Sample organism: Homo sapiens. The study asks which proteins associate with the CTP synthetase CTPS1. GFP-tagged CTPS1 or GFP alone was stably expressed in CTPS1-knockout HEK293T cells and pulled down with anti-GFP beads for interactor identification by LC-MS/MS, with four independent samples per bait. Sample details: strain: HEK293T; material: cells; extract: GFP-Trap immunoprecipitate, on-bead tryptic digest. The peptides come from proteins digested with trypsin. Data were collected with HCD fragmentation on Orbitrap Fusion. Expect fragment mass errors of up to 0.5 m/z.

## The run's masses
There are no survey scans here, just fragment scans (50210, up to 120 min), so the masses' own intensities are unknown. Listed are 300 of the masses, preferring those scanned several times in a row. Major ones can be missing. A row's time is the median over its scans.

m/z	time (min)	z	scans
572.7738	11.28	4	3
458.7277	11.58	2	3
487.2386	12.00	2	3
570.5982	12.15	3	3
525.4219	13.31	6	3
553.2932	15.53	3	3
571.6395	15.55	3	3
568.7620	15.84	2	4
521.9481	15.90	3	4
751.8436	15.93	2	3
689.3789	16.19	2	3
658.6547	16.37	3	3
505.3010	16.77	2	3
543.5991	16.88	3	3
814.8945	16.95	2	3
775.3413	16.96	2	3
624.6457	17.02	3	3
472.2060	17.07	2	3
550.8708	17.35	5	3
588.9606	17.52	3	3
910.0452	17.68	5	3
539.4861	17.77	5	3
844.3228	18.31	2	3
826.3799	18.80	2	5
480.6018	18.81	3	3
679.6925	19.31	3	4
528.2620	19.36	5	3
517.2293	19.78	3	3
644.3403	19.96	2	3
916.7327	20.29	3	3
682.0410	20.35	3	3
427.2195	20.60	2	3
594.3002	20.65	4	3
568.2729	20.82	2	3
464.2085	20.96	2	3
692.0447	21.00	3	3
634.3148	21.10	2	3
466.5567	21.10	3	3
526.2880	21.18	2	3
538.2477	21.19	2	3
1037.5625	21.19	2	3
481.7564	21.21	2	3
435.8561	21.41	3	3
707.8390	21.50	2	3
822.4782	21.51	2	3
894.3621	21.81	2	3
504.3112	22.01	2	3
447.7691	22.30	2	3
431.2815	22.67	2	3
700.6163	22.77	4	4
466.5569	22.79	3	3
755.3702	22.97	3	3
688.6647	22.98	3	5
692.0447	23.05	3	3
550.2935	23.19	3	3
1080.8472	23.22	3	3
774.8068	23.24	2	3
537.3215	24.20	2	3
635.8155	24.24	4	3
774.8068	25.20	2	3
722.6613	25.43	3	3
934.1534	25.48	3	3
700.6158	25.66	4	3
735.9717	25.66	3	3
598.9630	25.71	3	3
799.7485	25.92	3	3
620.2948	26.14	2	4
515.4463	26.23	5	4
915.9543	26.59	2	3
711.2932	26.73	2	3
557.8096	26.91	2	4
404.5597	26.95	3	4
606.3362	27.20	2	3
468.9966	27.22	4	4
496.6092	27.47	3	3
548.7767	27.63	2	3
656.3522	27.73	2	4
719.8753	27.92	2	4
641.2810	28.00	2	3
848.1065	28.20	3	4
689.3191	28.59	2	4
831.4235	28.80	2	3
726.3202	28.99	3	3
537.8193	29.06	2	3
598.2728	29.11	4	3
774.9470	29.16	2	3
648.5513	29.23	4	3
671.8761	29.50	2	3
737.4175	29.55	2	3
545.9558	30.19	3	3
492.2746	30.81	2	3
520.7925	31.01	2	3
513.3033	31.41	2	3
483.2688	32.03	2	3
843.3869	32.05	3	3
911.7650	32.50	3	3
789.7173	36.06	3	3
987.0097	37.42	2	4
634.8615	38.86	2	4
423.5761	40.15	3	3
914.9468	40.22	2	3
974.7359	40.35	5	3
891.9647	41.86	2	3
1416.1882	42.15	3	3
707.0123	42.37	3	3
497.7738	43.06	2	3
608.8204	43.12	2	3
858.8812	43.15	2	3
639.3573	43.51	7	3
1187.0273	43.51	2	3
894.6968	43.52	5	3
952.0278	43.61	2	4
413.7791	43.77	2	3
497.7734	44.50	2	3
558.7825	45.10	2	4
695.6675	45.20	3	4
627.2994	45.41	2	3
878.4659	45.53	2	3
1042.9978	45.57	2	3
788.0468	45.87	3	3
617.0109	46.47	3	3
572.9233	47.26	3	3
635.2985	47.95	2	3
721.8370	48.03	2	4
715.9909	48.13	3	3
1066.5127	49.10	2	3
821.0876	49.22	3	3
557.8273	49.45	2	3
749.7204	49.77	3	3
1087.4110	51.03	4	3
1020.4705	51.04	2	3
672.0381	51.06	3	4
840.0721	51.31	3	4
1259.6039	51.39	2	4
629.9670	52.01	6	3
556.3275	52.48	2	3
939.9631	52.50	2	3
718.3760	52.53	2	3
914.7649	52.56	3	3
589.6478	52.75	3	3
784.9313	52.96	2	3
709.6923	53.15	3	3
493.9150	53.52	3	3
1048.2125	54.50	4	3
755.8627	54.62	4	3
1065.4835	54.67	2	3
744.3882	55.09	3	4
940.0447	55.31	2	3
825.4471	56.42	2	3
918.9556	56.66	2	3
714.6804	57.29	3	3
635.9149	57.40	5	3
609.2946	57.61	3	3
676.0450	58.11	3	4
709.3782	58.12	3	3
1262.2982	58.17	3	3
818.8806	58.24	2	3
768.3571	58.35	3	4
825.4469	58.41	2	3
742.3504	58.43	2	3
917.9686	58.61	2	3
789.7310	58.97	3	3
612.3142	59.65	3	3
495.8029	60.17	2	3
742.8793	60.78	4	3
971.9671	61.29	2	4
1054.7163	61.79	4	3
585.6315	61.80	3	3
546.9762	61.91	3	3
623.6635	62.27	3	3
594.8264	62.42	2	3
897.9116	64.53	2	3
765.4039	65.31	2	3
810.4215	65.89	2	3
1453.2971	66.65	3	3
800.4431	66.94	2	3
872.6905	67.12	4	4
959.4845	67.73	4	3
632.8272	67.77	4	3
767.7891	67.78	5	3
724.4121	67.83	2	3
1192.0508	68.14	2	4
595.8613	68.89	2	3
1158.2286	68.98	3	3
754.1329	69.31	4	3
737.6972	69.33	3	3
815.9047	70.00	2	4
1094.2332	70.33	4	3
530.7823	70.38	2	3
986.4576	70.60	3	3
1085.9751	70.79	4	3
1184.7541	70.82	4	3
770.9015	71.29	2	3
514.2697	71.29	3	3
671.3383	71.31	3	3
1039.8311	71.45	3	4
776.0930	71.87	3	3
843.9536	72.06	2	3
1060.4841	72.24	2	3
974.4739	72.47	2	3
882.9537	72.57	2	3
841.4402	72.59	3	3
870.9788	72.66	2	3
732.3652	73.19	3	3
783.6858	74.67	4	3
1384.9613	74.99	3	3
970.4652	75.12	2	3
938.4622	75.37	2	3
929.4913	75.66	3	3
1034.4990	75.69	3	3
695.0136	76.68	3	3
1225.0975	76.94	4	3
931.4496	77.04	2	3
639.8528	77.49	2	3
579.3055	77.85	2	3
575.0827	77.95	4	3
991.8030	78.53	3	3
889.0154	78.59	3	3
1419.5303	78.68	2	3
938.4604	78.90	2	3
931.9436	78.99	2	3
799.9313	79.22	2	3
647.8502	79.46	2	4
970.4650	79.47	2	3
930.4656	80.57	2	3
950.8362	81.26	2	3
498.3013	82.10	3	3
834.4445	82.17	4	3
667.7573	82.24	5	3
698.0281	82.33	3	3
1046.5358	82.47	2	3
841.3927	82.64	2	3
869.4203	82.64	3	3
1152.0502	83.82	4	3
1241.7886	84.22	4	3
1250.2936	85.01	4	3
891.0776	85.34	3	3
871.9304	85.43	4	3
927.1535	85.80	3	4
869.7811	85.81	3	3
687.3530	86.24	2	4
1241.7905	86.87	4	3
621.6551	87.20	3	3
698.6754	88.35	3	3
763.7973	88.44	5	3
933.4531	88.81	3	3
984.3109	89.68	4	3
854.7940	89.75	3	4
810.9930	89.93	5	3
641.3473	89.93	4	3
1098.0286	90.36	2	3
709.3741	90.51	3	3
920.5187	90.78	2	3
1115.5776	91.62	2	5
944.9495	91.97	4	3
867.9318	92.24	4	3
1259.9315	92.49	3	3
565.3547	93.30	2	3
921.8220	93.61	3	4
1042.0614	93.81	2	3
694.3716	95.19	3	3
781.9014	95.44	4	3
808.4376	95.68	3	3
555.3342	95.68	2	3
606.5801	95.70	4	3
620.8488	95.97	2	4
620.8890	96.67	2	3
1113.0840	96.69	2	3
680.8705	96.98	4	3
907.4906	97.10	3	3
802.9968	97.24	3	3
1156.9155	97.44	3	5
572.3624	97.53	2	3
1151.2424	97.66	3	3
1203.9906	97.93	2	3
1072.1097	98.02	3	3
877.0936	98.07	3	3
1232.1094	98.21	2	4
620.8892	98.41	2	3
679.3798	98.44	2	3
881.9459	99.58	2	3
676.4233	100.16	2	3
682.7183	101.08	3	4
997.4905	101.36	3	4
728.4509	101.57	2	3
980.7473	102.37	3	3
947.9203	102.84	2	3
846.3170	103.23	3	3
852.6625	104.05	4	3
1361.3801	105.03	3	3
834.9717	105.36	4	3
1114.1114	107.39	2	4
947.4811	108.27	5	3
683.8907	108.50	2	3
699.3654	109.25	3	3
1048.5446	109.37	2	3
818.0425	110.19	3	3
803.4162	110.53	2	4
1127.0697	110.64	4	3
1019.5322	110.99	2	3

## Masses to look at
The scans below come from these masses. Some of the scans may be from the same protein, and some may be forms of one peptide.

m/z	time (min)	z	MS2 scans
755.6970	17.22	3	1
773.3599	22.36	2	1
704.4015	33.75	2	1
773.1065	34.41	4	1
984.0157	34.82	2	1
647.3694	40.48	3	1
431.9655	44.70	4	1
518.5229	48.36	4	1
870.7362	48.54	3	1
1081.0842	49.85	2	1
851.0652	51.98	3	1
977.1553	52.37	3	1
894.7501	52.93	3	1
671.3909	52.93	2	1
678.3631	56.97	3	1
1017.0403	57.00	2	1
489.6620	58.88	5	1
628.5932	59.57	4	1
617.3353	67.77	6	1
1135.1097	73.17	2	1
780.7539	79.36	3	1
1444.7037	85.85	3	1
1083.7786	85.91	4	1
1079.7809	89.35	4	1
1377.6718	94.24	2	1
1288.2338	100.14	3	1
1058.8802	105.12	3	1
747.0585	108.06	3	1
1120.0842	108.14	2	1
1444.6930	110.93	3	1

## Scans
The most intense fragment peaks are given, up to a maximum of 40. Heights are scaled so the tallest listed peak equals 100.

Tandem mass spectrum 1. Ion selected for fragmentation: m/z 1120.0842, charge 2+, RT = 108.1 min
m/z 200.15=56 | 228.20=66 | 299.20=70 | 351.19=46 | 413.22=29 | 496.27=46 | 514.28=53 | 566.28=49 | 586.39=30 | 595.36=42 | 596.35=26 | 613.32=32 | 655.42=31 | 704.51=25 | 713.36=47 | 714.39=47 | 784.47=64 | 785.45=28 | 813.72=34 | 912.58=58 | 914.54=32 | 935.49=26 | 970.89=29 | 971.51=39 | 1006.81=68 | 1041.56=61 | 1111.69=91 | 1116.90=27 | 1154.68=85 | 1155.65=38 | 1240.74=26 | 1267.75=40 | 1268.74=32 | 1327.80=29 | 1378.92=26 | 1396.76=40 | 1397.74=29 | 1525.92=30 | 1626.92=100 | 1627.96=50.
Match: NLANTVTEEILEKAFSQFGK, probability 0.99
Source protein: Heterogeneous nuclear ribonucleoprotein Q (SYNCRIP, O60506)
Assignments: 1626.92 is y14, 1154.68 is y10, 299.20 is b3, 1006.81 is y18++, 228.20 is b2, 784.47 is y7, 1041.56 is y9, 912.58 is y8, 200.15 is a2, 514.28 is b5, 1627.96 is y14 iso1, 566.28 is y5, 713.36 is y6, 496.27 is b5-H2O, 351.19 is y3, 595.36 is b6-H2O, 1267.75 is y11, 1396.76 is y12, 1155.65 is y10 iso1, 613.32 is b6, 1268.74 is y11 iso1, 1525.92 is y13, 970.89 is y17++, 413.22 is b4, 1327.80 is b12, 1397.74 is y12 iso1, 785.45 is y7 iso1

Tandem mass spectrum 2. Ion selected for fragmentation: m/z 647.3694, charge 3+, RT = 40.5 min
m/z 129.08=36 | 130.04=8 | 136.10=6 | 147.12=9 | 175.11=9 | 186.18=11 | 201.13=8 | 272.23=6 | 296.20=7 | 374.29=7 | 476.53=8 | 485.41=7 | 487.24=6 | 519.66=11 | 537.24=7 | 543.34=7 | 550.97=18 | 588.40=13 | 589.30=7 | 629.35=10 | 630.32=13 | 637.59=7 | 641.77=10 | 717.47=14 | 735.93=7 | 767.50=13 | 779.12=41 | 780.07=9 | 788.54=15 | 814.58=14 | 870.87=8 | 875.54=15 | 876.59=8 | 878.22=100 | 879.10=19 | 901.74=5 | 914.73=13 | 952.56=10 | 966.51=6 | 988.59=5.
Match: GKPIRLTADLSAETLQAR, probability 0.99
Source protein: LINE-1 retrotransposable element ORF1 protein (L1RE1, Q9UN81)
Assignments: 878.22 is y16++, 788.54 is y7, 875.54 is y8, 717.47 is y6, 588.40 is y5, 186.18 is b2, 952.56 is b9, 641.77 is parent-H2O+++, 629.35 is y12-H2O++, 175.11 is y1, 876.59 is y8 iso1, 637.59 is a6, 374.29 is y3, 543.34 is y10-H2O++, 487.24 is y4, 988.59 is y9

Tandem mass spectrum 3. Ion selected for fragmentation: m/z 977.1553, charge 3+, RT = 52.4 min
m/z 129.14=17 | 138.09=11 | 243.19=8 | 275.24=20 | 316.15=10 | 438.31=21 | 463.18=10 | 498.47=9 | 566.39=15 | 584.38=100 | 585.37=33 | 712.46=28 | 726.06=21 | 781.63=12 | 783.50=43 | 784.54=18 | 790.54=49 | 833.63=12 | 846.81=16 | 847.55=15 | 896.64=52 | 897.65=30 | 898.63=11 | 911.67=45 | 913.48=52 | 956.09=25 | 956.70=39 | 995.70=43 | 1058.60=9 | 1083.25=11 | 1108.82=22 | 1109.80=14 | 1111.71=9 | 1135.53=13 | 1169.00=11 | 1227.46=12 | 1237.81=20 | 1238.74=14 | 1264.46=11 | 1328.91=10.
Match: AM(ox)DEMNGKEIEGEEIEIVLAKPPDKK, probability 0.85; or AMDEM(ox)NGKEIEGEEIEIVLAKPPDKK, probability 0.10
Source protein: Heterogeneous nuclear ribonucleoprotein R (HNRNPR, O43390)
Assignments, assuming the first: 584.38 is y5, 896.64 is y8, 790.54 is b14++, 911.67 is b16++, 783.50 is y7, 995.70 is y9, 585.37 is y5 iso1, 897.65 is y8 iso1, 712.46 is y6, 1108.82 is y10, 726.06 is b13++, 275.24 is y2, 1237.81 is y11, 784.54 is y7 iso1, 129.14 is y1-H2O, 846.81 is b15++, 566.39 is y5-H2O, 1238.74 is y11 iso1, 1135.53 is b10, 781.63 is b14-H2O++, 833.63 is y15++, 1264.46 is b11, 1083.25 is y19++, 138.09 is y2++, 1169.00 is y21++, 316.15 is b3-H2O, 463.18 is b4, 498.47 is y9++, 1111.71 is y20++

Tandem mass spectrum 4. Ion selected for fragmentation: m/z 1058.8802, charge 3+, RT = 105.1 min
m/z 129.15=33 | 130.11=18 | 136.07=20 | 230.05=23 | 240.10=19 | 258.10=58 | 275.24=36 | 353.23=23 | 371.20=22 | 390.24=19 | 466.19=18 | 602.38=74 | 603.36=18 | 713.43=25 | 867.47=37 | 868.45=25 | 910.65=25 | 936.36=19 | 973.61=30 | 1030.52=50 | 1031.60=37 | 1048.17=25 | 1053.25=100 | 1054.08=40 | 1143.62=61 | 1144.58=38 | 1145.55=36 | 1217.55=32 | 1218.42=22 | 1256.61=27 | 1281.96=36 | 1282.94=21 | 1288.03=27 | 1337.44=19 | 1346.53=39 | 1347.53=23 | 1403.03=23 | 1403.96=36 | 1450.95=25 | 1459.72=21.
Match: EQILEEFSKVTEGLTDVILYHQPDDKK, probability 0.99
Source protein: Heterogeneous nuclear ribonucleoprotein Q (SYNCRIP, O60506)
Assignments: 1053.25 is parent-H2O+++, 602.38 is y5, 1143.62 is y9, 258.10 is b2, 1030.52 is y8, 1346.53 is y23++, 1144.58 is y9 iso1, 1031.60 is y8 iso1, 867.47 is y7, 275.24 is y2, 1281.96 is y22++, 129.15 is y1-H2O, 1217.55 is y21++, 973.61 is y25+++, 1256.61 is y10, 1450.95 is b25++, 868.45 is y7 iso1, 713.43 is y6-NH3, 910.65 is b16++, 353.23 is b3-H2O, 1403.03 is y24++, 230.05 is a2, 371.20 is b3, 1459.72 is y25++, 136.07 is immonium Y, 1337.44 is y23-H2O++, 936.36 is y16++, 240.10 is b2-H2O, 390.24 is y3, 603.36 is y5 iso1

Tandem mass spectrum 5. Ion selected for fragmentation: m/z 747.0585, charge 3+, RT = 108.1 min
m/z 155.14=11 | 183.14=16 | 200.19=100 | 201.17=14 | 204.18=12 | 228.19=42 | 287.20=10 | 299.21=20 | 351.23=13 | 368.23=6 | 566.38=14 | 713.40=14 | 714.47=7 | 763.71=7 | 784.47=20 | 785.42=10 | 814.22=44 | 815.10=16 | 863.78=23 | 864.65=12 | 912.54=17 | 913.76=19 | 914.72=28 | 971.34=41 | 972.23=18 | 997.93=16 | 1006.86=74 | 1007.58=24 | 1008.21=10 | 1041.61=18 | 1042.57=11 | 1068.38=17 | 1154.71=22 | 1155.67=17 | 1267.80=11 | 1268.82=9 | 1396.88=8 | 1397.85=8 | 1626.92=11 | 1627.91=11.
Same neutral mass as scan 1, at another charge and at about the same time. The peaks in common include scan 1's y8, y9, y10, y11, y12, y14, y17++ and y18++.
Match: NLANTVTEEILEKAFSQFGK, probability 0.99
Source protein: Heterogeneous nuclear ribonucleoprotein Q (SYNCRIP, O60506)
Assignments: 200.19 is a2, 1006.86 is y18++, 814.22 is y14++, 228.19 is b2, 971.34 is y17++, 863.78 is y15++, 1154.71 is y10, 299.21 is b3, 784.47 is y7, 1041.61 is y9, 1155.67 is y10 iso1, 912.54 is y8, 713.40 is y6, 566.38 is y5, 351.23 is y3, 204.18 is y2, 1042.57 is y9 iso1, 1267.80 is y11, 1626.92 is y14, 1627.91 is y14 iso1, 785.42 is y7 iso1, 1268.82 is y11 iso1, 1396.88 is y12, 1397.85 is y12 iso1, 763.71 is y13++

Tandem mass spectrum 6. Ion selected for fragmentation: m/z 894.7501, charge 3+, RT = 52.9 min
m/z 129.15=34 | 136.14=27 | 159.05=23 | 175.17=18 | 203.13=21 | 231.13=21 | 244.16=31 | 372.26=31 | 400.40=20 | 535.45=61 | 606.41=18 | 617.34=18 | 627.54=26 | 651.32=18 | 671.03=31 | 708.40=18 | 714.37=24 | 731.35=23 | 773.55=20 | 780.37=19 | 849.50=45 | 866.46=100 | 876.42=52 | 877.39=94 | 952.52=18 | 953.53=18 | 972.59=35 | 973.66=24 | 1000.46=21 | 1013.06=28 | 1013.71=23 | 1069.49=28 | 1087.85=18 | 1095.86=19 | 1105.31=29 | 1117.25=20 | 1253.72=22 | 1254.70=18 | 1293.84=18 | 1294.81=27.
Match: DASAQQDSYEFVSPSPPADVSERAK selected as M+1, probability 0.80; or other, probability 0.20
Source protein: BRCA1-associated RING domain protein 1 (BARD1, Q99728), if the peptide is right
Assignments: 535.45 is y10++, 849.50 is y16-H2O++, 972.59 is y9, 129.15 is y1-H2O, 671.03 is y13++, 1105.31 is y20++, 1069.49 is y10, 136.14 is immonium Y, 627.54 is y12++, 973.66 is y9 iso1, 159.05 is a2, 1253.72 is y12, 1254.70 is y12 iso1

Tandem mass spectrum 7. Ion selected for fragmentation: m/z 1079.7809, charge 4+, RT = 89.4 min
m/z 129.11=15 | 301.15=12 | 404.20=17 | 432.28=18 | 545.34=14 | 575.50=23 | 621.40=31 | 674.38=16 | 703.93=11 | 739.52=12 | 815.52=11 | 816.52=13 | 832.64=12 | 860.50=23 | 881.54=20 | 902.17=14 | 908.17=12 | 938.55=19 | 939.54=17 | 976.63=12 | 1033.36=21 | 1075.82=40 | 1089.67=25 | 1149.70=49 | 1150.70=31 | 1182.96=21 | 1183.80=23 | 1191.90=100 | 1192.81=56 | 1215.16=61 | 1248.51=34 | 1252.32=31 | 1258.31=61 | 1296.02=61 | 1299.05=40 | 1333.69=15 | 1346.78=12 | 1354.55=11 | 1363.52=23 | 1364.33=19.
Match: SSSGLLEWESKSDALETLGFLNHYQMKNPN(deam)GPYPYTLK, probability 0.30; or SSSGLLEWESKSDALETLGFLNHYQMKN(deam)PNGPYPYTLK, probability 0.20; or SSSGLLEWESKSDALETLGFLNHYQMKNPNGPYPYTLK selected as M+1, probability 0.10; or SSSGLLEWESKSDALETLGFLNHYQ(deam)MKNPNGPYPYTLK, probability 0.10; or other, probability 0.30
Source protein: Heterogeneous nuclear ribonucleoprotein L (HNRNPL, P14866), if the peptide is right
Assignments, assuming the first: 1191.90 is y20++, 1258.31 is y32+++, 1215.16 is y31+++, 1296.02 is y33+++, 1299.05 is y22++, 1248.51 is y21++, 621.40 is y5, 1363.52 is y23++, 860.50 is b8, 1182.96 is b22++ or y20-H2O++, 881.54 is y7, 938.55 is y8, 432.28 is b5, 404.20 is a5, 674.38 is b7, 129.11 is y1-H2O, 902.17 is b17-H2O++, 545.34 is b6, 976.63 is y16++, 301.15 is b4-H2O, 908.17 is y15++, 739.52 is b14++, 703.93 is b13++

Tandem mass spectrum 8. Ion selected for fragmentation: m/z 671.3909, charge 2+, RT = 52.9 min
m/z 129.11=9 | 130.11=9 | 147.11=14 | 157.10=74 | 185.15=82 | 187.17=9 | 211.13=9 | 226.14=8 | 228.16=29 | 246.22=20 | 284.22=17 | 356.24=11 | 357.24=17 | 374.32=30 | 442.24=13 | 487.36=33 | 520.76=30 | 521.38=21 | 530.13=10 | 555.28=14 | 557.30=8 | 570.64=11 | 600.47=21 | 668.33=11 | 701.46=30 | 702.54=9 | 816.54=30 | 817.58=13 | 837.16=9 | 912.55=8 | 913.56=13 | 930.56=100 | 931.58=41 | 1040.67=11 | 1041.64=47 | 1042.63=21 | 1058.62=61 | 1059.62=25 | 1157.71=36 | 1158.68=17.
Match: ALVQNDTLLQVK, probability 0.99
Source protein: Histone H1.10 (H1-10, Q92522)
Assignments: 930.56 is y8, 185.15 is b2, 157.10 is a2, 1058.62 is y9, 931.58 is y8 iso1, 1157.71 is y10, 487.36 is y4, 701.46 is y6, 374.32 is y3, 816.54 is y7, 228.16 is y2-H2O, 1059.62 is y9 iso1, 600.47 is y5, 246.22 is y2, 357.24 is y3-NH3, 284.22 is b3, 1158.68 is y10 iso1, 147.11 is y1, 913.56 is y8-NH3, 817.58 is y7 iso1, 356.24 is y3-H2O, 1040.67 is y9-H2O, 530.13 is y9++, 702.54 is y6 iso1, 130.11 is y1-NH3, 129.11 is y1-H2O, 912.55 is y8-H2O

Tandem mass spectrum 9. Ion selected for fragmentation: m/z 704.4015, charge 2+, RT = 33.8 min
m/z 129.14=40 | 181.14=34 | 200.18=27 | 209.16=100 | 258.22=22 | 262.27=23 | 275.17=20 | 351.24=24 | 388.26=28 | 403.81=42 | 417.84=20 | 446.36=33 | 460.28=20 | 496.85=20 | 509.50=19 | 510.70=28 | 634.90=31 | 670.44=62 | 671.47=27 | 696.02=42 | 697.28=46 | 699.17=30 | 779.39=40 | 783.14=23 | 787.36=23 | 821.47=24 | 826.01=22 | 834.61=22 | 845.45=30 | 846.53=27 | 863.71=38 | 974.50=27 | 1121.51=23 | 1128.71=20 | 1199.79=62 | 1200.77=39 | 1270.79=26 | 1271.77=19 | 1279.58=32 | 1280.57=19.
Match: HAAADEALKILQK, probability 0.99
Source protein: NF-kappa-B-repressing factor (NKRF, O15226)
Assignments: 209.16 is b2, 1199.79 is y11, 129.14 is y1-H2O, 779.39 is b8, 1200.77 is y11 iso1, 181.14 is a2, 388.26 is y3, 1270.79 is y12, 351.24 is b4, 262.27 is b3-H2O, 258.22 is y2-NH3, 275.17 is y2, 1128.71 is y10, 1271.77 is y12 iso1

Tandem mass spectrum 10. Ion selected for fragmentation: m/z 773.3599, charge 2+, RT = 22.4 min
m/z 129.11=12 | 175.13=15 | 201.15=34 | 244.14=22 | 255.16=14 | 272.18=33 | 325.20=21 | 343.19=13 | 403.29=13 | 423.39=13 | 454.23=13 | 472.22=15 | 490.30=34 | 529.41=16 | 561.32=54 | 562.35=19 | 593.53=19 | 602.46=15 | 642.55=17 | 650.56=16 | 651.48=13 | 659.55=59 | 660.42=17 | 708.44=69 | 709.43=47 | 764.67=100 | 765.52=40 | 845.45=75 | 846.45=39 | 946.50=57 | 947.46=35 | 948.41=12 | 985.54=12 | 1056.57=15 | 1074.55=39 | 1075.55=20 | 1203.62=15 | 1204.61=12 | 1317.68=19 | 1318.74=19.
Match: EVNEQTHFASMPR, probability 0.99
Source protein: NF-kappa-B-repressing factor (NKRF, O15226)
Assignments: 764.67 is parent-H2O++, 845.45 is y7, 708.44 is y6, 659.55 is y11++, 946.50 is y8, 561.32 is y5, 1074.55 is y9, 846.45 is y7 iso1, 947.46 is y8 iso1, 201.15 is a2, 490.30 is y4, 272.18 is y2, 325.20 is b3-H2O, 1075.55 is y9 iso1, 1317.68 is y11, 562.35 is y5 iso1, 1318.74 is y11 iso1, 593.53 is y10-H2O++, 650.56 is y11-H2O++, 1203.62 is y10, 472.22 is b4, 602.46 is y10++, 1056.57 is b9 or y9-H2O, 175.13 is y1, 255.16 is y2-NH3, 403.29 is y3, 343.19 is b3, 423.39 is y7++, 454.23 is b4-H2O, 985.54 is b8, 1204.61 is y10 iso1

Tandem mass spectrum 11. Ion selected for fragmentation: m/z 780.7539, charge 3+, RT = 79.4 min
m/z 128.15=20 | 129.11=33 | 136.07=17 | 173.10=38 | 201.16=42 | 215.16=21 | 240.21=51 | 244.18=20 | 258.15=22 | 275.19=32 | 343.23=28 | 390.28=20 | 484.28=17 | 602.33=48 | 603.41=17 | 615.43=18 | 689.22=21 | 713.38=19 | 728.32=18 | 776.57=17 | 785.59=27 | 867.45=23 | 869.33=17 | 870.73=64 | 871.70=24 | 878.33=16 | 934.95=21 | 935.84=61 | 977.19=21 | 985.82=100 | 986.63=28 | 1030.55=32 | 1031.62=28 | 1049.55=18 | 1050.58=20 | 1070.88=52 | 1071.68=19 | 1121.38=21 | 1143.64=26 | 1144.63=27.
Match: VTGLTEGLVDVILYHQPDDKK, probability 0.99
Source protein: a variant or close relative of Heterogeneous nuclear ribonucleoprotein R (HNRNPR, O43390)
Assignments: 985.82 is y17++, 870.73 is y15++, 1070.88 is y19++, 240.21 is b3-H2O, 602.33 is y5, 201.16 is b2, 173.10 is a2, 129.11 is y1-H2O, 275.19 is y2, 1030.55 is y8, 343.23 is a4, 785.59 is y13++, 1143.64 is y9, 867.45 is y7, 258.15 is b3, 934.95 is y16++, 1121.38 is y20++, 390.28 is y3, 713.38 is y6-NH3, 776.57 is y13-H2O++, 136.07 is immonium Y, 484.28 is b10-H2O++, 603.41 is y5 iso1

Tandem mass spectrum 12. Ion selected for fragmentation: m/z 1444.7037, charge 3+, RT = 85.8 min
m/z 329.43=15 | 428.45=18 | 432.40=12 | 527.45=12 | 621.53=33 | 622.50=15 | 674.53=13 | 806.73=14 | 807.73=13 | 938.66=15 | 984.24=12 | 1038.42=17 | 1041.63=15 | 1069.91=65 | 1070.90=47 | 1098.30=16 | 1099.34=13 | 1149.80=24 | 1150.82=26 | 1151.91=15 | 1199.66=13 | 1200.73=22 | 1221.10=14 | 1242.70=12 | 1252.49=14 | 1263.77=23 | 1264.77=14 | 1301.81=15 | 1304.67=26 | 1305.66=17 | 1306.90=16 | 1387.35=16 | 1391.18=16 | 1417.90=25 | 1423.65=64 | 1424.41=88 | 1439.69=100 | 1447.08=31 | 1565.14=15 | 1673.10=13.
Match: SSSGLLEWESKSDALETLGFLNHYQM(ox)KNPNGPYPYTLK selected as M+1, probability 0.60; or SSSGLLEWESKSDALETLGFLNHYQM(ox)KNPN(deam)GPYPYTLK, probability 0.10; or other, probability 0.30
Source protein: Heterogeneous nuclear ribonucleoprotein L (HNRNPL, P14866), if the peptide is right
Assignments, assuming the first: 1069.91 is b20++, 621.53 is y5, 1149.80 is y10, 1263.77 is y11, 938.66 is y8, 622.50 is y5 iso1, 1264.77 is y11 iso1, 1199.66 is y20++, 674.53 is b7, 432.40 is b5, 1242.70 is b23-H2O++, 984.24 is y16++

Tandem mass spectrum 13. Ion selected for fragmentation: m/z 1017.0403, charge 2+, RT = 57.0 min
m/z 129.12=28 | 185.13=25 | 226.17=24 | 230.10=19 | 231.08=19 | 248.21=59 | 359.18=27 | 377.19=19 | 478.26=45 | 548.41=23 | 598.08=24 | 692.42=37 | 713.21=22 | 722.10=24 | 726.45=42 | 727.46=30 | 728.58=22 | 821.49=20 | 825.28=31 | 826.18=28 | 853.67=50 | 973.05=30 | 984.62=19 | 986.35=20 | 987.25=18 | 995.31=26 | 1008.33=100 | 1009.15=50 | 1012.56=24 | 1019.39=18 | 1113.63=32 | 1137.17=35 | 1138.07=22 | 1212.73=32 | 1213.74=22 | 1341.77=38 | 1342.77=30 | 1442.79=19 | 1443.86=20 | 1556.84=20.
Match: VIDLTRNEATVETLTETK, probability 0.99
Source protein: ATP-dependent RNA helicase DDX24 (DDX24, Q9GZR7)
Assignments: 1008.33 is parent-H2O++, 248.21 is y2, 853.67 is y15++, 478.26 is y4, 1341.77 is b12, 692.42 is y6, 1113.63 is b10, 1212.73 is b11, 1342.77 is b12 iso1, 129.12 is y1-H2O, 359.18 is y3-H2O, 185.13 is a2, 1012.56 is b9, 722.10 is b13++, 1213.74 is b11 iso1, 1443.86 is b13 iso1, 821.49 is y7, 230.10 is y2-H2O, 231.08 is y2-NH3, 984.62 is a9, 377.19 is y3, 1442.79 is b13

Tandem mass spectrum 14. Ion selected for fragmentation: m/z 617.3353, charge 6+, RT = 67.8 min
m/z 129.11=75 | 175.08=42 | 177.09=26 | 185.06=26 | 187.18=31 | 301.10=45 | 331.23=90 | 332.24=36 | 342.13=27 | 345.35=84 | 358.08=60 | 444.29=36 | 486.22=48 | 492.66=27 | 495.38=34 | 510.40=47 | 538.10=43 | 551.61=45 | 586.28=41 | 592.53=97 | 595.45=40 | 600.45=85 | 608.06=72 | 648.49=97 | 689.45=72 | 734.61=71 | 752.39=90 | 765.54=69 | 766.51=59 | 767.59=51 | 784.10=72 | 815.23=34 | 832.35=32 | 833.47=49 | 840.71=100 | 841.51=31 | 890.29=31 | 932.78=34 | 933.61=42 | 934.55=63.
Match: AIKGPHLANSILFQSSGLTNGIIEEKDIHEELPK, probability 0.60; or other, probability 0.40
Source protein: Guanine nucleotide-binding protein-like 3 (GNL3, Q9BVP2), if the peptide is right
Assignments: 752.39 is y6, 129.11 is y1-H2O, 486.22 is y4, 495.38 is b10++, 342.13 is a4, 177.09 is b4-H2O++ or b4-NH3++, 185.06 is b2

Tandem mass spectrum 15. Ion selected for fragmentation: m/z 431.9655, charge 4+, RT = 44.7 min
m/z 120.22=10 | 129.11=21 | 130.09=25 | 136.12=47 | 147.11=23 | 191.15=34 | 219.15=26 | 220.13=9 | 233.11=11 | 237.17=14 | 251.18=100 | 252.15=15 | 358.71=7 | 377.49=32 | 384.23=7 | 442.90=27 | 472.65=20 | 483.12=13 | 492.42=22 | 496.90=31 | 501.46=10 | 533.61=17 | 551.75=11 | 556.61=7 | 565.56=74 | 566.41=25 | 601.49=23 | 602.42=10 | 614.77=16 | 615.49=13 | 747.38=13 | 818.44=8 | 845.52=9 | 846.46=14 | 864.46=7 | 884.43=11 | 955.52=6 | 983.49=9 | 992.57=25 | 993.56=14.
Match: DYAFVHFEDRGAAVK, probability 0.99
Source protein: Heterogeneous nuclear ribonucleoprotein R (HNRNPR, O43390)
Assignments: 251.18 is a2, 565.56 is y10++, 136.12 is immonium Y, 377.49 is y10+++, 496.90 is y9++, 992.57 is y9, 130.09 is y1-NH3, 147.11 is y1, 601.49 is y6, 129.11 is y1-H2O, 614.77 is y11++, 993.56 is y9 iso1, 483.12 is y13+++, 120.22 is immonium F, 602.42 is y6 iso1, 845.52 is y8, 358.71 is y7++

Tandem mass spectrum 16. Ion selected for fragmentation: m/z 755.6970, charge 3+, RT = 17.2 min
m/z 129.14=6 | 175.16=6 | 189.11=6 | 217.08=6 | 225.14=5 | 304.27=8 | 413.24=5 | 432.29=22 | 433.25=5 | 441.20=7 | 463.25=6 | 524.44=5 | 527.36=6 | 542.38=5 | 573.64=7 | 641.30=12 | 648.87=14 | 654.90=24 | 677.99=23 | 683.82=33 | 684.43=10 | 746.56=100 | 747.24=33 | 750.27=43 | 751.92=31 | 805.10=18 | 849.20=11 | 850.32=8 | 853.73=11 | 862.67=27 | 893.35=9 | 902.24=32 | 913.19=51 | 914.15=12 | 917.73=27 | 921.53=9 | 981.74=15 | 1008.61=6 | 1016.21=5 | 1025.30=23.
Match: SESHTDLTFSRELTNDERK, probability 0.90
Source protein: NF-kappa-B-repressing factor (NKRF, O15226)
Assignments: 913.19 is y15++, 683.82 is y17+++, 917.73 is b16++, 862.67 is y14++, 654.90 is y16+++, 1025.30 is y17++, 432.29 is y3, 805.10 is y13++, 981.74 is y16++ or b17++, 304.27 is b3, 441.20 is b4, 129.14 is y1-H2O, 189.11 is a2, 217.08 is b2, 413.24 is a4, 542.38 is b5, 1016.21 is y17-H2O++, 433.25 is y3 iso1

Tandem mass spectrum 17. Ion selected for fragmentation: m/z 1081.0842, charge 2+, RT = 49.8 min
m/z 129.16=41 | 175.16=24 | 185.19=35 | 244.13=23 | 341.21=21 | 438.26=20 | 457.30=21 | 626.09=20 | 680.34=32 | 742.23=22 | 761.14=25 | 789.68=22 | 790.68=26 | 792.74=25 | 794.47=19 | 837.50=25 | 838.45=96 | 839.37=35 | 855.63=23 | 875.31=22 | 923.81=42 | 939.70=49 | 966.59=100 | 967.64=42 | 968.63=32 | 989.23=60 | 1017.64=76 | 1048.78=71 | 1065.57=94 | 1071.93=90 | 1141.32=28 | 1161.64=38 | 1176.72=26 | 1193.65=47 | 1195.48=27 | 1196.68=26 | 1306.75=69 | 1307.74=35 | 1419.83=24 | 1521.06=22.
Against scan 8, this peptide measures about 819.39 Da heavier. Shared peaks include scan 8's b2. Shifted by that mass: that scan's y1 to 966.59 (y10 here), y2 to 1065.57 (y11 here), y3 to 1193.65 (y12 here), y4 to 1306.75 (y13 here), y5 to 1419.83 (y14 here).
Match: ALVQNDTLLQVKGTGANGSFK, probability 0.99
Source protein: Histone H1.10 (H1-10, Q92522)
Assignments: 966.59 is y10, 838.45 is y9, 1065.57 is y11, 1071.93 is parent-H2O++, 1306.75 is y13, 989.23 is y19++, 939.70 is y18++, 1193.65 is y12, 967.64 is y10 iso1, 129.16 is y1-H2O, 1307.74 is y13 iso1, 185.19 is b2, 839.37 is y9 iso1, 680.34 is y7, 1176.72 is y12-NH3, 837.50 is b8-H2O, 761.14 is y15++, 1419.83 is y14, 855.63 is b8, 875.31 is y17++, 742.23 is b7, 1521.06 is y15 or b15-H2O, 438.26 is y4

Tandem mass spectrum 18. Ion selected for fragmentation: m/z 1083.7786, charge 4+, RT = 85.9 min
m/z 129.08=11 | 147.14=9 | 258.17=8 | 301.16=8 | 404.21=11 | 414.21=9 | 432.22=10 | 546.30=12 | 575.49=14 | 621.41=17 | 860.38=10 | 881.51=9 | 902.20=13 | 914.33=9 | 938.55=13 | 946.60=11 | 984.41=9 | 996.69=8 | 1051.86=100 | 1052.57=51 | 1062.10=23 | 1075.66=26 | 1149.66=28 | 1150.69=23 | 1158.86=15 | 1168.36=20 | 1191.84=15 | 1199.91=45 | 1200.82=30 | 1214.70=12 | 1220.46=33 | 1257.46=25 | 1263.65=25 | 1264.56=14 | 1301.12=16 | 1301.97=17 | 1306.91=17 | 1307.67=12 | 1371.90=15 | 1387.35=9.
Match: SSSGLLEWESKSDALETLGFLNHYQM(ox)KNPN(deam)GPYPYTLK, probability 0.40; or SSSGLLEWESKSDALETLGFLNHYQM(ox)KN(deam)PNGPYPYTLK, probability 0.20; or SSSGLLEWESKSDALETLGFLNHYQ(deam)M(ox)KNPNGPYPYTLK, probability 0.10; or SSSGLLEWESKSDALETLGFLN(deam)HYQM(ox)KNPNGPYPYTLK, probability 0.10; or other, probability 0.20
Source protein: Heterogeneous nuclear ribonucleoprotein L (HNRNPL, P14866), if the peptide is right
Assignments, assuming the first: 1199.91 is y20++, 1220.46 is y31+++, 1263.65 is y32+++ or a12, 621.41 is y5, 1301.12 is y33+++, 1371.90 is y23++, 938.55 is y8, 129.08 is y1-H2O, 404.21 is a5, 432.22 is b5, 860.38 is b8, 881.51 is y7, 147.14 is y1, 414.21 is b5-H2O, 984.41 is y16++, 301.16 is b4-H2O

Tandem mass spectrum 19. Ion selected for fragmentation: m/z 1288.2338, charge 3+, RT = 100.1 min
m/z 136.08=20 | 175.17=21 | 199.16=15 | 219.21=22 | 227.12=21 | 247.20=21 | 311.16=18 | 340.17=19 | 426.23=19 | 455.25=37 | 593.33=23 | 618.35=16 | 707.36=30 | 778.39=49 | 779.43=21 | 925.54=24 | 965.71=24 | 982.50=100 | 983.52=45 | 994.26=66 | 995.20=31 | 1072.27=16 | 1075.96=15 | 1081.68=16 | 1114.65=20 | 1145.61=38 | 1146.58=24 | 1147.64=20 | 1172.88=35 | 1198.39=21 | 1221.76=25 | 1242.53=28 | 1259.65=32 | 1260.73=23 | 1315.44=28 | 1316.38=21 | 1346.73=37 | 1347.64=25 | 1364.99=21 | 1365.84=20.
Match: EACPELDYFVVFSSVSCGRGNAGQSNYGFANSAMER, probability 0.90
Source protein: Fatty acid synthase (FASN, P49327)
Assignments: 982.50 is y9, 994.26 is y19++, 778.39 is y7, 983.52 is y9 iso1, 1145.61 is y10, 1346.73 is y12, 1259.65 is y11, 707.36 is y6, 1242.53 is y11-NH3, 1221.76 is y34+++, 1347.64 is y12 iso1, 925.54 is y8, 965.71 is y18++, 1146.58 is y10 iso1, 1260.73 is y11 iso1, 593.33 is y5, 175.17 is y1, 779.43 is y7 iso1, 136.08 is immonium Y

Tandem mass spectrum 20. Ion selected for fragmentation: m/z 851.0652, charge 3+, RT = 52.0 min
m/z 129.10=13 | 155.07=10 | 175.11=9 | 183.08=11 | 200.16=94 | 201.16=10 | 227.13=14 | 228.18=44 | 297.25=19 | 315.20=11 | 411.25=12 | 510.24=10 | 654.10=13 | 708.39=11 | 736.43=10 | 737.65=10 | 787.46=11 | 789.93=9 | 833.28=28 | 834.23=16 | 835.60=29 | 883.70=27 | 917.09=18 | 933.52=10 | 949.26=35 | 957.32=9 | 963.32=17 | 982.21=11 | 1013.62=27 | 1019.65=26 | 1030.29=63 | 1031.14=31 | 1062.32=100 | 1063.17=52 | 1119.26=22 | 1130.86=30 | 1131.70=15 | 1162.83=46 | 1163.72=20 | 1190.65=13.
Match: NLSNPEMTSGSDKINYTYM(ox)LTR, probability 0.99
Source protein: NF-kappa-B-repressing factor (NKRF, O15226)
Assignments: 1062.32 is y18++, 200.16 is a2, 1162.83 is y20++, 228.18 is b2, 949.26 is y16++, 833.28 is y14++, 883.70 is y15++, 1013.62 is y17++, 1119.26 is y19++, 297.25 is b3-H2O, 963.32 is y7, 1190.65 is y9, 411.25 is b4-H2O, 315.20 is b3, 708.39 is y18+++ or y11-H2O++, 737.65 is b14++, 175.11 is y1, 957.32 is b9-NH3

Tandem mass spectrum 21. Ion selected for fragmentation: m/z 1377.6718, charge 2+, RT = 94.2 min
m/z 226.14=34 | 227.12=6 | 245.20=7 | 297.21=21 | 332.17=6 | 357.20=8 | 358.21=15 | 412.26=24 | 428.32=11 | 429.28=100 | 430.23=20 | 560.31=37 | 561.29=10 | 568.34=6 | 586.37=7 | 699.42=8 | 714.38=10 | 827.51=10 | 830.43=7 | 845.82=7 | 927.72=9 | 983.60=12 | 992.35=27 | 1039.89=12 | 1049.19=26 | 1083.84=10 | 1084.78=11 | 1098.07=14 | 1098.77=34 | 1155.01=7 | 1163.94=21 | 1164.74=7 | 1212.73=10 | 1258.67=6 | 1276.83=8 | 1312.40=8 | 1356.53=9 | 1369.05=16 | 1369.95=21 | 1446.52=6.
Match: EDLLDQLKQEGQVGHYELVMPQAN, probability 0.99
Source protein: NF-kappa-B-repressing factor (NKRF, O15226)
Assignments: 429.28 is y4, 560.31 is y5, 412.26 is y4-NH3, 430.23 is y4 iso1, 1369.05 is parent-H2O++, 358.21 is b3, 1098.07 is b19++, 827.51 is b7, 714.38 is b6, 561.29 is y5 iso1, 1212.73 is b10, 699.42 is b12++, 245.20 is b2, 586.37 is b5, 1258.67 is y11, 332.17 is y3, 568.34 is b5-H2O

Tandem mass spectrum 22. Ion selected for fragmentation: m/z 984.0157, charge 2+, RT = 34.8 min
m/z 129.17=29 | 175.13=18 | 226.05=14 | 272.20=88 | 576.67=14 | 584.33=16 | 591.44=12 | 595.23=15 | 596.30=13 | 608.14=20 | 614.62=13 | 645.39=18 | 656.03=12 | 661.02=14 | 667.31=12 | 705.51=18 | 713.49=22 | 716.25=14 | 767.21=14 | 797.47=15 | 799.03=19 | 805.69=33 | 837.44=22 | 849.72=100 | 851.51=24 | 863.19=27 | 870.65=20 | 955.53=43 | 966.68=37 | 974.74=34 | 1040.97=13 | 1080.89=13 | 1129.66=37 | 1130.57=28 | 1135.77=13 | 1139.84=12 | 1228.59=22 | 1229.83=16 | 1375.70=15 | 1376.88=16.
Match: LKDYAFVHFEDRGAAVK selected as M+1, probability 0.90
Source protein: Heterogeneous nuclear ribonucleoprotein R (HNRNPR, O43390)
Assignments: 1129.66 is y10, 974.74 is parent-H2O++, 805.69 is y14++, 129.17 is y1-H2O, 1130.57 is y10 iso1, 863.19 is y15++, 1228.59 is y11, 837.44 is b7, 584.33 is y6-NH3, 1376.88 is y12 iso1, 1375.70 is y12, 716.25 is y7, 591.44 is b5

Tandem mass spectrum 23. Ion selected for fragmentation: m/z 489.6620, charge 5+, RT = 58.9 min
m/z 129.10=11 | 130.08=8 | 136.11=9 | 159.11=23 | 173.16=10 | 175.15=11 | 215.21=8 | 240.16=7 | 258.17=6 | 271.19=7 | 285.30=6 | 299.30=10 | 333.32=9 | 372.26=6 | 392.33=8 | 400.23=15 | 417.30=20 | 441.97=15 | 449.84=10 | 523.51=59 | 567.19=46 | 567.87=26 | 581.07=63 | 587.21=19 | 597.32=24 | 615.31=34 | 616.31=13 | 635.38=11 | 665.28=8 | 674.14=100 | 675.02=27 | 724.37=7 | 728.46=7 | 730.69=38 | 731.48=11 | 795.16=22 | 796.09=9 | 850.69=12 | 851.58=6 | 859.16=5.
Match: RNEQSLQEIWDYVKRPNLR, probability 0.99
Source protein: LINE-1 retrotransposable element ORF1 protein (L1RE1, Q9UN81)
Assignments: 674.14 is y10++, 581.07 is y9++, 523.51 is y8++, 730.69 is y11++, 615.31 is b5, 159.11 is immonium W, 795.16 is y12++, 400.23 is b3, 441.97 is y7++, 616.31 is b5 iso1, 129.10 is a1, 175.15 is y1, 449.84 is y10+++, 136.11 is immonium Y, 392.33 is y6++, 271.19 is b2, 728.46 is b6, 372.26 is a3, 859.16 is y13++

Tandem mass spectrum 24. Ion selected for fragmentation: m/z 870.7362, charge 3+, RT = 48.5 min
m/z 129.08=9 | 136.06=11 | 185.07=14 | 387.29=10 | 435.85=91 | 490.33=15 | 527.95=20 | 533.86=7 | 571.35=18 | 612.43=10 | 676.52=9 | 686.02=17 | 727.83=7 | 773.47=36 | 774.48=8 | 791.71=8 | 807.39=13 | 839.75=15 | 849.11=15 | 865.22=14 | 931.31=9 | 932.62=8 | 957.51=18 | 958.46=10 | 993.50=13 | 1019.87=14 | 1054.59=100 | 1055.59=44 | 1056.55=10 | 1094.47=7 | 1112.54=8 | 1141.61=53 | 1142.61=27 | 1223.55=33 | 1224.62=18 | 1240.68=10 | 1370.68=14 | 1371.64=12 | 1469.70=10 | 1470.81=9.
Match: KDASAQQDSYEFVSPSPPADVSER, probability 0.90
Source protein: BRCA1-associated RING domain protein 1 (BARD1, Q99728)
Assignments: 1054.59 is y10, 435.85 is y8++, 1141.61 is y11, 1055.59 is y10 iso1, 773.47 is y7, 1223.55 is b11, 1142.61 is y11 iso1, 527.95 is y10++, 957.51 is y9, 1224.62 is b11 iso1, 571.35 is y11++, 686.02 is b12++, 490.33 is y4, 1370.68 is b12, 1371.64 is b12 iso1, 136.06 is immonium Y, 612.43 is b11++ or y12-NH3++, 387.29 is y7++, 958.46 is y9 iso1, 1469.70 is b13, 1240.68 is y12, 676.52 is y6, 1470.81 is b13 iso1, 932.62 is y17-H2O++, 774.48 is y7 iso1, 1094.47 is b10

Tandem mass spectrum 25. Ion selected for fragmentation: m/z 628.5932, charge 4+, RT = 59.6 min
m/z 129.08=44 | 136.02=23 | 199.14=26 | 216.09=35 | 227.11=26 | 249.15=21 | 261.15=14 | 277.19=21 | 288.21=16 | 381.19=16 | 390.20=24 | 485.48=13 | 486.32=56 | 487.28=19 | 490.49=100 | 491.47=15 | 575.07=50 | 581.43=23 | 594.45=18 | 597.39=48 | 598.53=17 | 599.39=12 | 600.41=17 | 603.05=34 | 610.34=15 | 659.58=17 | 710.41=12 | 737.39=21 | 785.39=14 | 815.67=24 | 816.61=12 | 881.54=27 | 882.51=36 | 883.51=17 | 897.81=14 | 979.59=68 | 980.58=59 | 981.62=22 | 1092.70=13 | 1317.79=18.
Match: TNPEYIYAPLKEIPPADIPKNK, probability 0.90
Source protein: NF-kappa-B-repressing factor (NKRF, O15226)
Assignments: 490.49 is y9++, 979.59 is y9, 486.32 is y4, 129.08 is y1-H2O, 882.51 is y8, 216.09 is b2, 881.54 is b7, 199.14 is b2-NH3, 815.67 is b14++, 136.02 is immonium Y, 581.43 is y5-H2O, 487.28 is y4 iso1, 883.51 is y8 iso1, 897.81 is y16++, 261.15 is y2, 785.39 is y7, 1092.70 is y10, 710.41 is b12++, 599.39 is y5

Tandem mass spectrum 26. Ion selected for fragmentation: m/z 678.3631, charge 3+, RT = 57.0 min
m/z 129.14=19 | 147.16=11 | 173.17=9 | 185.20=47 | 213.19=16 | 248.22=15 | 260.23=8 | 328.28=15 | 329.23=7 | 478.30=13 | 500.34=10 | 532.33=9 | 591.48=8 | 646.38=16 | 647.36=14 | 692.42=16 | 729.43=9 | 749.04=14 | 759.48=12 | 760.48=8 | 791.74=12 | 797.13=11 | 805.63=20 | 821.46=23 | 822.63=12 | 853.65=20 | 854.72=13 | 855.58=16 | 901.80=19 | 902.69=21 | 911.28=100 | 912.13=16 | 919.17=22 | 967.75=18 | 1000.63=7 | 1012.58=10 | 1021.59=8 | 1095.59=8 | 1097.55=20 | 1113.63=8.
Same neutral mass as scan 13, at another charge and at about the same time. The peaks in common include scan 13's b9, b10, y2, y4, y6, y7 and y15++.
Match: VIDLTRNEATVETLTETK, probability 0.99
Source protein: ATP-dependent RNA helicase DDX24 (DDX24, Q9GZR7)
Assignments: 911.28 is y16++, 185.20 is a2, 821.46 is y7, 853.65 is y15++, 129.14 is y1-H2O, 967.75 is y17++, 213.19 is b2, 692.42 is y6, 328.28 is b3, 248.22 is y2, 478.30 is y4, 822.63 is y7 iso1, 797.13 is y14++, 147.16 is y1, 1012.58 is b9, 591.48 is y5, 1113.63 is b10, 1021.59 is y9, 1095.59 is b10-H2O

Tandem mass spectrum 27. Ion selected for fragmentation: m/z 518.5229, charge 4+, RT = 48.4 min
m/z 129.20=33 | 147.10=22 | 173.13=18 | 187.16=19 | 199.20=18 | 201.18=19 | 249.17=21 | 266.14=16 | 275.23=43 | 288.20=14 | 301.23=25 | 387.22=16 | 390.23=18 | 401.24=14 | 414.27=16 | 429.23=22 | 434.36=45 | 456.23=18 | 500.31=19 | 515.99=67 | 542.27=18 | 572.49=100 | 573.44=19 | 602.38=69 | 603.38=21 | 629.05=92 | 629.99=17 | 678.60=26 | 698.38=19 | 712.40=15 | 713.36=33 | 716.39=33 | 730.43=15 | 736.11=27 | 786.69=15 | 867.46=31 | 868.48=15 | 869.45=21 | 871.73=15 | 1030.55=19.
Against scan 4, this peptide measures about 1103.56 Da lighter. Recurring here: that scan's y2, y3, y5, y7 and y8.
Match: VTEGLTDVILYHQPDDKK, probability 0.99
Source protein: Heterogeneous nuclear ribonucleoprotein Q (SYNCRIP, O60506)
Assignments: 572.49 is y9++, 629.05 is y10++, 602.38 is y5, 515.99 is y8++, 434.36 is y7++, 275.23 is y2, 716.39 is b7, 129.20 is y1-H2O, 713.36 is y6-NH3, 867.46 is y7, 736.11 is y12++, 678.60 is y11++, 147.10 is y1, 603.38 is y5 iso1, 201.18 is b2, 500.31 is b5, 1030.55 is y8, 698.38 is b7-H2O, 390.23 is y3, 173.13 is a2, 387.22 is b4, 786.69 is y13++, 868.48 is y7 iso1, 730.43 is y6, 712.40 is y6-H2O, 871.73 is y15++

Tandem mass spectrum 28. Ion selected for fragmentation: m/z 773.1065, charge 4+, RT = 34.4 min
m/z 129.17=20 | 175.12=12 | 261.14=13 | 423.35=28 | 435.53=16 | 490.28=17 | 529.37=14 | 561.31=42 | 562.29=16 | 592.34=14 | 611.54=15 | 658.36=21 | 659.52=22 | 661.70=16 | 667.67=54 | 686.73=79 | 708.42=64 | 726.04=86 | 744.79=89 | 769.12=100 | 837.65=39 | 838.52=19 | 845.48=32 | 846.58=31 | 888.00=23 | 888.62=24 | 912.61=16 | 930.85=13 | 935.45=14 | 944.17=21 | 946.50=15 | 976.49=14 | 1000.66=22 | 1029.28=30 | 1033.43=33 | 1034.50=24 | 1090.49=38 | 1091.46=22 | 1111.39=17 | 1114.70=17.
Against scan 10, the neutral mass is about 1543.69 Da heavier. Shared peaks include that scan's y1, y4, y5, y6, y7, y7++, y8 and y11++.
Match: DERQEDPYGPQTKEVNEQTHFASMPR, probability 0.99
Source protein: NF-kappa-B-repressing factor (NKRF, O15226)
Assignments: 686.73 is y18+++, 708.42 is y6, 667.67 is y17+++, 561.31 is y5, 837.65 is y14++ or b14++, 1090.49 is b9, 1033.43 is b8, 845.48 is y7, 1029.28 is y18++, 423.35 is y7++, 1034.50 is b8 iso1, 888.00 is y15++, 1091.46 is b9 iso1, 1000.66 is y17++, 659.52 is y11++, 658.36 is b5, 944.17 is b16++, 490.28 is y4, 562.29 is y5 iso1, 946.50 is y8, 529.37 is b4, 175.12 is y1

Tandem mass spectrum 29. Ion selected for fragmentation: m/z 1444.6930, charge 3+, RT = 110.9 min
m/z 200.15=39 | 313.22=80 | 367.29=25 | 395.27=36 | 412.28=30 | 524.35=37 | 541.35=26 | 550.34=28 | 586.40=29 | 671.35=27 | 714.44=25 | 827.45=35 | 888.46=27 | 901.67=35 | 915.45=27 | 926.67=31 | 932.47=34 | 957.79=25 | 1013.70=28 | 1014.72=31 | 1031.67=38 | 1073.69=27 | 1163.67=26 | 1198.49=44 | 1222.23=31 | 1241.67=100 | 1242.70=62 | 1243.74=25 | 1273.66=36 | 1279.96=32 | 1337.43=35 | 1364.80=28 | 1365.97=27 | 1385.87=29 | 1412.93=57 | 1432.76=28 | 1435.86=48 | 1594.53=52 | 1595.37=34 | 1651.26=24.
Match: QALVEFEDVLGACNAVNYAADN(deam)QIYIAGHPAFVNYSTSQK, probability 0.40; or QALVEFEDVLGACNAVNYAADNQ(deam)IYIAGHPAFVNYSTSQK, probability 0.25; or QALVEFEDVLGACNAVN(deam)YAADNQIYIAGHPAFVNYSTSQK, probability 0.10; or QALVEFEDVLGACN(deam)AVNYAADNQIYIAGHPAFVNYSTSQK, probability 0.05; or other, probability 0.20
Source protein: Heterogeneous nuclear ribonucleoprotein L (HNRNPL, P14866), if the peptide is right
Assignments, assuming the first: 1241.67 is y11, 313.22 is b3, 1242.70 is y11 iso1, 1594.53 is y30++ or b30++, 1435.86 is y13, 1198.49 is y22++, 200.15 is b2, 524.35 is b5-NH3, 395.27 is b4-NH3, 1337.43 is y24++, 827.45 is y7, 932.47 is b8, 1279.96 is y23++, 926.67 is y8, 412.28 is b4, 550.34 is y5, 671.35 is b6-NH3, 915.45 is b8-NH3, 1073.69 is y9, 541.35 is b5, 1651.26 is y31++

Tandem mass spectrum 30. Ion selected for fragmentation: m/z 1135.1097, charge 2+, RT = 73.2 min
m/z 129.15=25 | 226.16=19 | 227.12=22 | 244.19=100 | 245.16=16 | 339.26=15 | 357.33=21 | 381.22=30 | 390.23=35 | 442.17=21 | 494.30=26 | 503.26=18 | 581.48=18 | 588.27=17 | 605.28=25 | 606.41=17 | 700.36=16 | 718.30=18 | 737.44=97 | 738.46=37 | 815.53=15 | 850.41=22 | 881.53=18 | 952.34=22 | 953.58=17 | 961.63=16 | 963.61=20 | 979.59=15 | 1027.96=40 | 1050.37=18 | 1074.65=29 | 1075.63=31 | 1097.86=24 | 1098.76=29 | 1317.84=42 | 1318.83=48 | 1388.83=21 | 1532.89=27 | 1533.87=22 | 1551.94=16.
Relative to scan 25, this peptide measures about 242.14 Da lighter. Shared peaks include scan 25's b7 and b14++. Shifted by that mass: that scan's y4 to 244.19 (y2 here), y5 to 357.33 (y3 here), y9 to 737.44 (y7 here), y10 to 850.41 (y8 here).
Match: TNPEYIYAPLKEIPPADIPK, probability 0.99
Source protein: NF-kappa-B-repressing factor (NKRF, O15226)
Assignments: 244.19 is y2, 737.44 is y7, 1317.84 is y12, 1027.96 is y18++, 738.46 is y7 iso1, 1075.63 is y19-H2O++, 1532.89 is b13, 605.28 is b5, 129.15 is y1-H2O, 227.12 is y2-NH3, 850.41 is y8, 952.34 is b8, 442.17 is b4, 357.33 is y3, 1388.83 is y13, 226.16 is y2-H2O, 718.30 is b6, 881.53 is b7, 588.27 is b5-NH3, 961.63 is y9-H2O, 700.36 is b6-H2O, 1551.94 is y14, 815.53 is b14++, 339.26 is y3-H2O, 979.59 is y9

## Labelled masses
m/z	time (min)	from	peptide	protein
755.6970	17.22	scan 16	SESHTDLTFSRELTNDERK	NKRF
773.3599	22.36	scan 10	EVNEQTHFASMPR	NKRF
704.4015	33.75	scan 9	HAAADEALKILQK	NKRF
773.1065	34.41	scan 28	DERQEDPYGPQTKEVNEQTHFASMPR	NKRF
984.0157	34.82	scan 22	LKDYAFVHFEDRGAAVK selected as M+1	HNRNPR
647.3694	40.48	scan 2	GKPIRLTADLSAETLQAR	L1RE1
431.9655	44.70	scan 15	DYAFVHFEDRGAAVK	HNRNPR
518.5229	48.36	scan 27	VTEGLTDVILYHQPDDKK	SYNCRIP
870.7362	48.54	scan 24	KDASAQQDSYEFVSPSPPADVSER	BARD1
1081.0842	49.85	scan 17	ALVQNDTLLQVKGTGANGSFK	H1-10
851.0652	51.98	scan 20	NLSNPEMTSGSDKINYTYM(ox)LTR	NKRF
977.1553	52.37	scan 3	AM(ox)DEMNGKEIEGEEIEIVLAKPPDKK (site uncertain)	HNRNPR
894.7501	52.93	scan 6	DASAQQDSYEFVSPSPPADVSERAK selected as M+1 (uncertain)	BARD1, if the peptide is right
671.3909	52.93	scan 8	ALVQNDTLLQVK	H1-10
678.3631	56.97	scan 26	VIDLTRNEATVETLTETK	DDX24
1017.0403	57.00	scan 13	VIDLTRNEATVETLTETK	DDX24
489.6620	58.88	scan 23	RNEQSLQEIWDYVKRPNLR	L1RE1
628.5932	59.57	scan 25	TNPEYIYAPLKEIPPADIPKNK	NKRF
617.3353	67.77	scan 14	AIKGPHLANSILFQSSGLTNGIIEEKDIHEELPK (uncertain)	GNL3, if the peptide is right
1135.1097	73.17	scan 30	TNPEYIYAPLKEIPPADIPK	NKRF
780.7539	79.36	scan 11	VTGLTEGLVDVILYHQPDDKK	a variant or close relative of HNRNPR
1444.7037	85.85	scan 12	SSSGLLEWESKSDALETLGFLNHYQM(ox)KNPNGPYPYTLK selected as M+1 (uncertain)	HNRNPL, if the peptide is right
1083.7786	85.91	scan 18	SSSGLLEWESKSDALETLGFLNHYQM(ox)KNPN(deam)GPYPYTLK (only a guess)	HNRNPL, if the peptide is right
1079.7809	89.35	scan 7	SSSGLLEWESKSDALETLGFLNHYQMKNPN(deam)GPYPYTLK (only a guess)	HNRNPL, if the peptide is right
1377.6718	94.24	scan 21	EDLLDQLKQEGQVGHYELVMPQAN	NKRF
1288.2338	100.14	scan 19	EACPELDYFVVFSSVSCGRGNAGQSNYGFANSAMER	FASN
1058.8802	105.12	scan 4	EQILEEFSKVTEGLTDVILYHQPDDKK	SYNCRIP
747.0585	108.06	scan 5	NLANTVTEEILEKAFSQFGK	SYNCRIP
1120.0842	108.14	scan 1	NLANTVTEEILEKAFSQFGK	SYNCRIP
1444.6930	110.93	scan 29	QALVEFEDVLGACNAVNYAADN(deam)QIYIAGHPAFVNYSTSQK (only a guess)	HNRNPL, if the peptide is right

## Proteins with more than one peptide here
- Scans 1, 4, 5 and 27: 3 peptides of Heterogeneous nuclear ribonucleoprotein Q (SYNCRIP, O60506). These scans cover residues 257-283 and 344-363 of its 623 residues.
- Scans 2 and 23: 2 peptides of LINE-1 retrotransposable element ORF1 protein (L1RE1, Q9UN81). These scans cover residues 141-159 and 244-261 of its 338 residues.
- Scans 3, 11, 15 and 22: 4 peptides of Heterogeneous nuclear ribonucleoprotein R (HNRNPR, O43390) or of its close relatives.
- Scans 8 and 17: 2 peptides of Histone H1.10 (H1-10, Q92522). These scans cover residues 95-115 of its 213 residues.
- Scans 9, 10, 16, 20, 21, 25, 28 and 30: 8 peptides of NF-kappa-B-repressing factor (NKRF, O15226). These scans cover residues 69-94, 184-205, 212-233, 399-411, 616-634 and 667-690 of its 690 residues.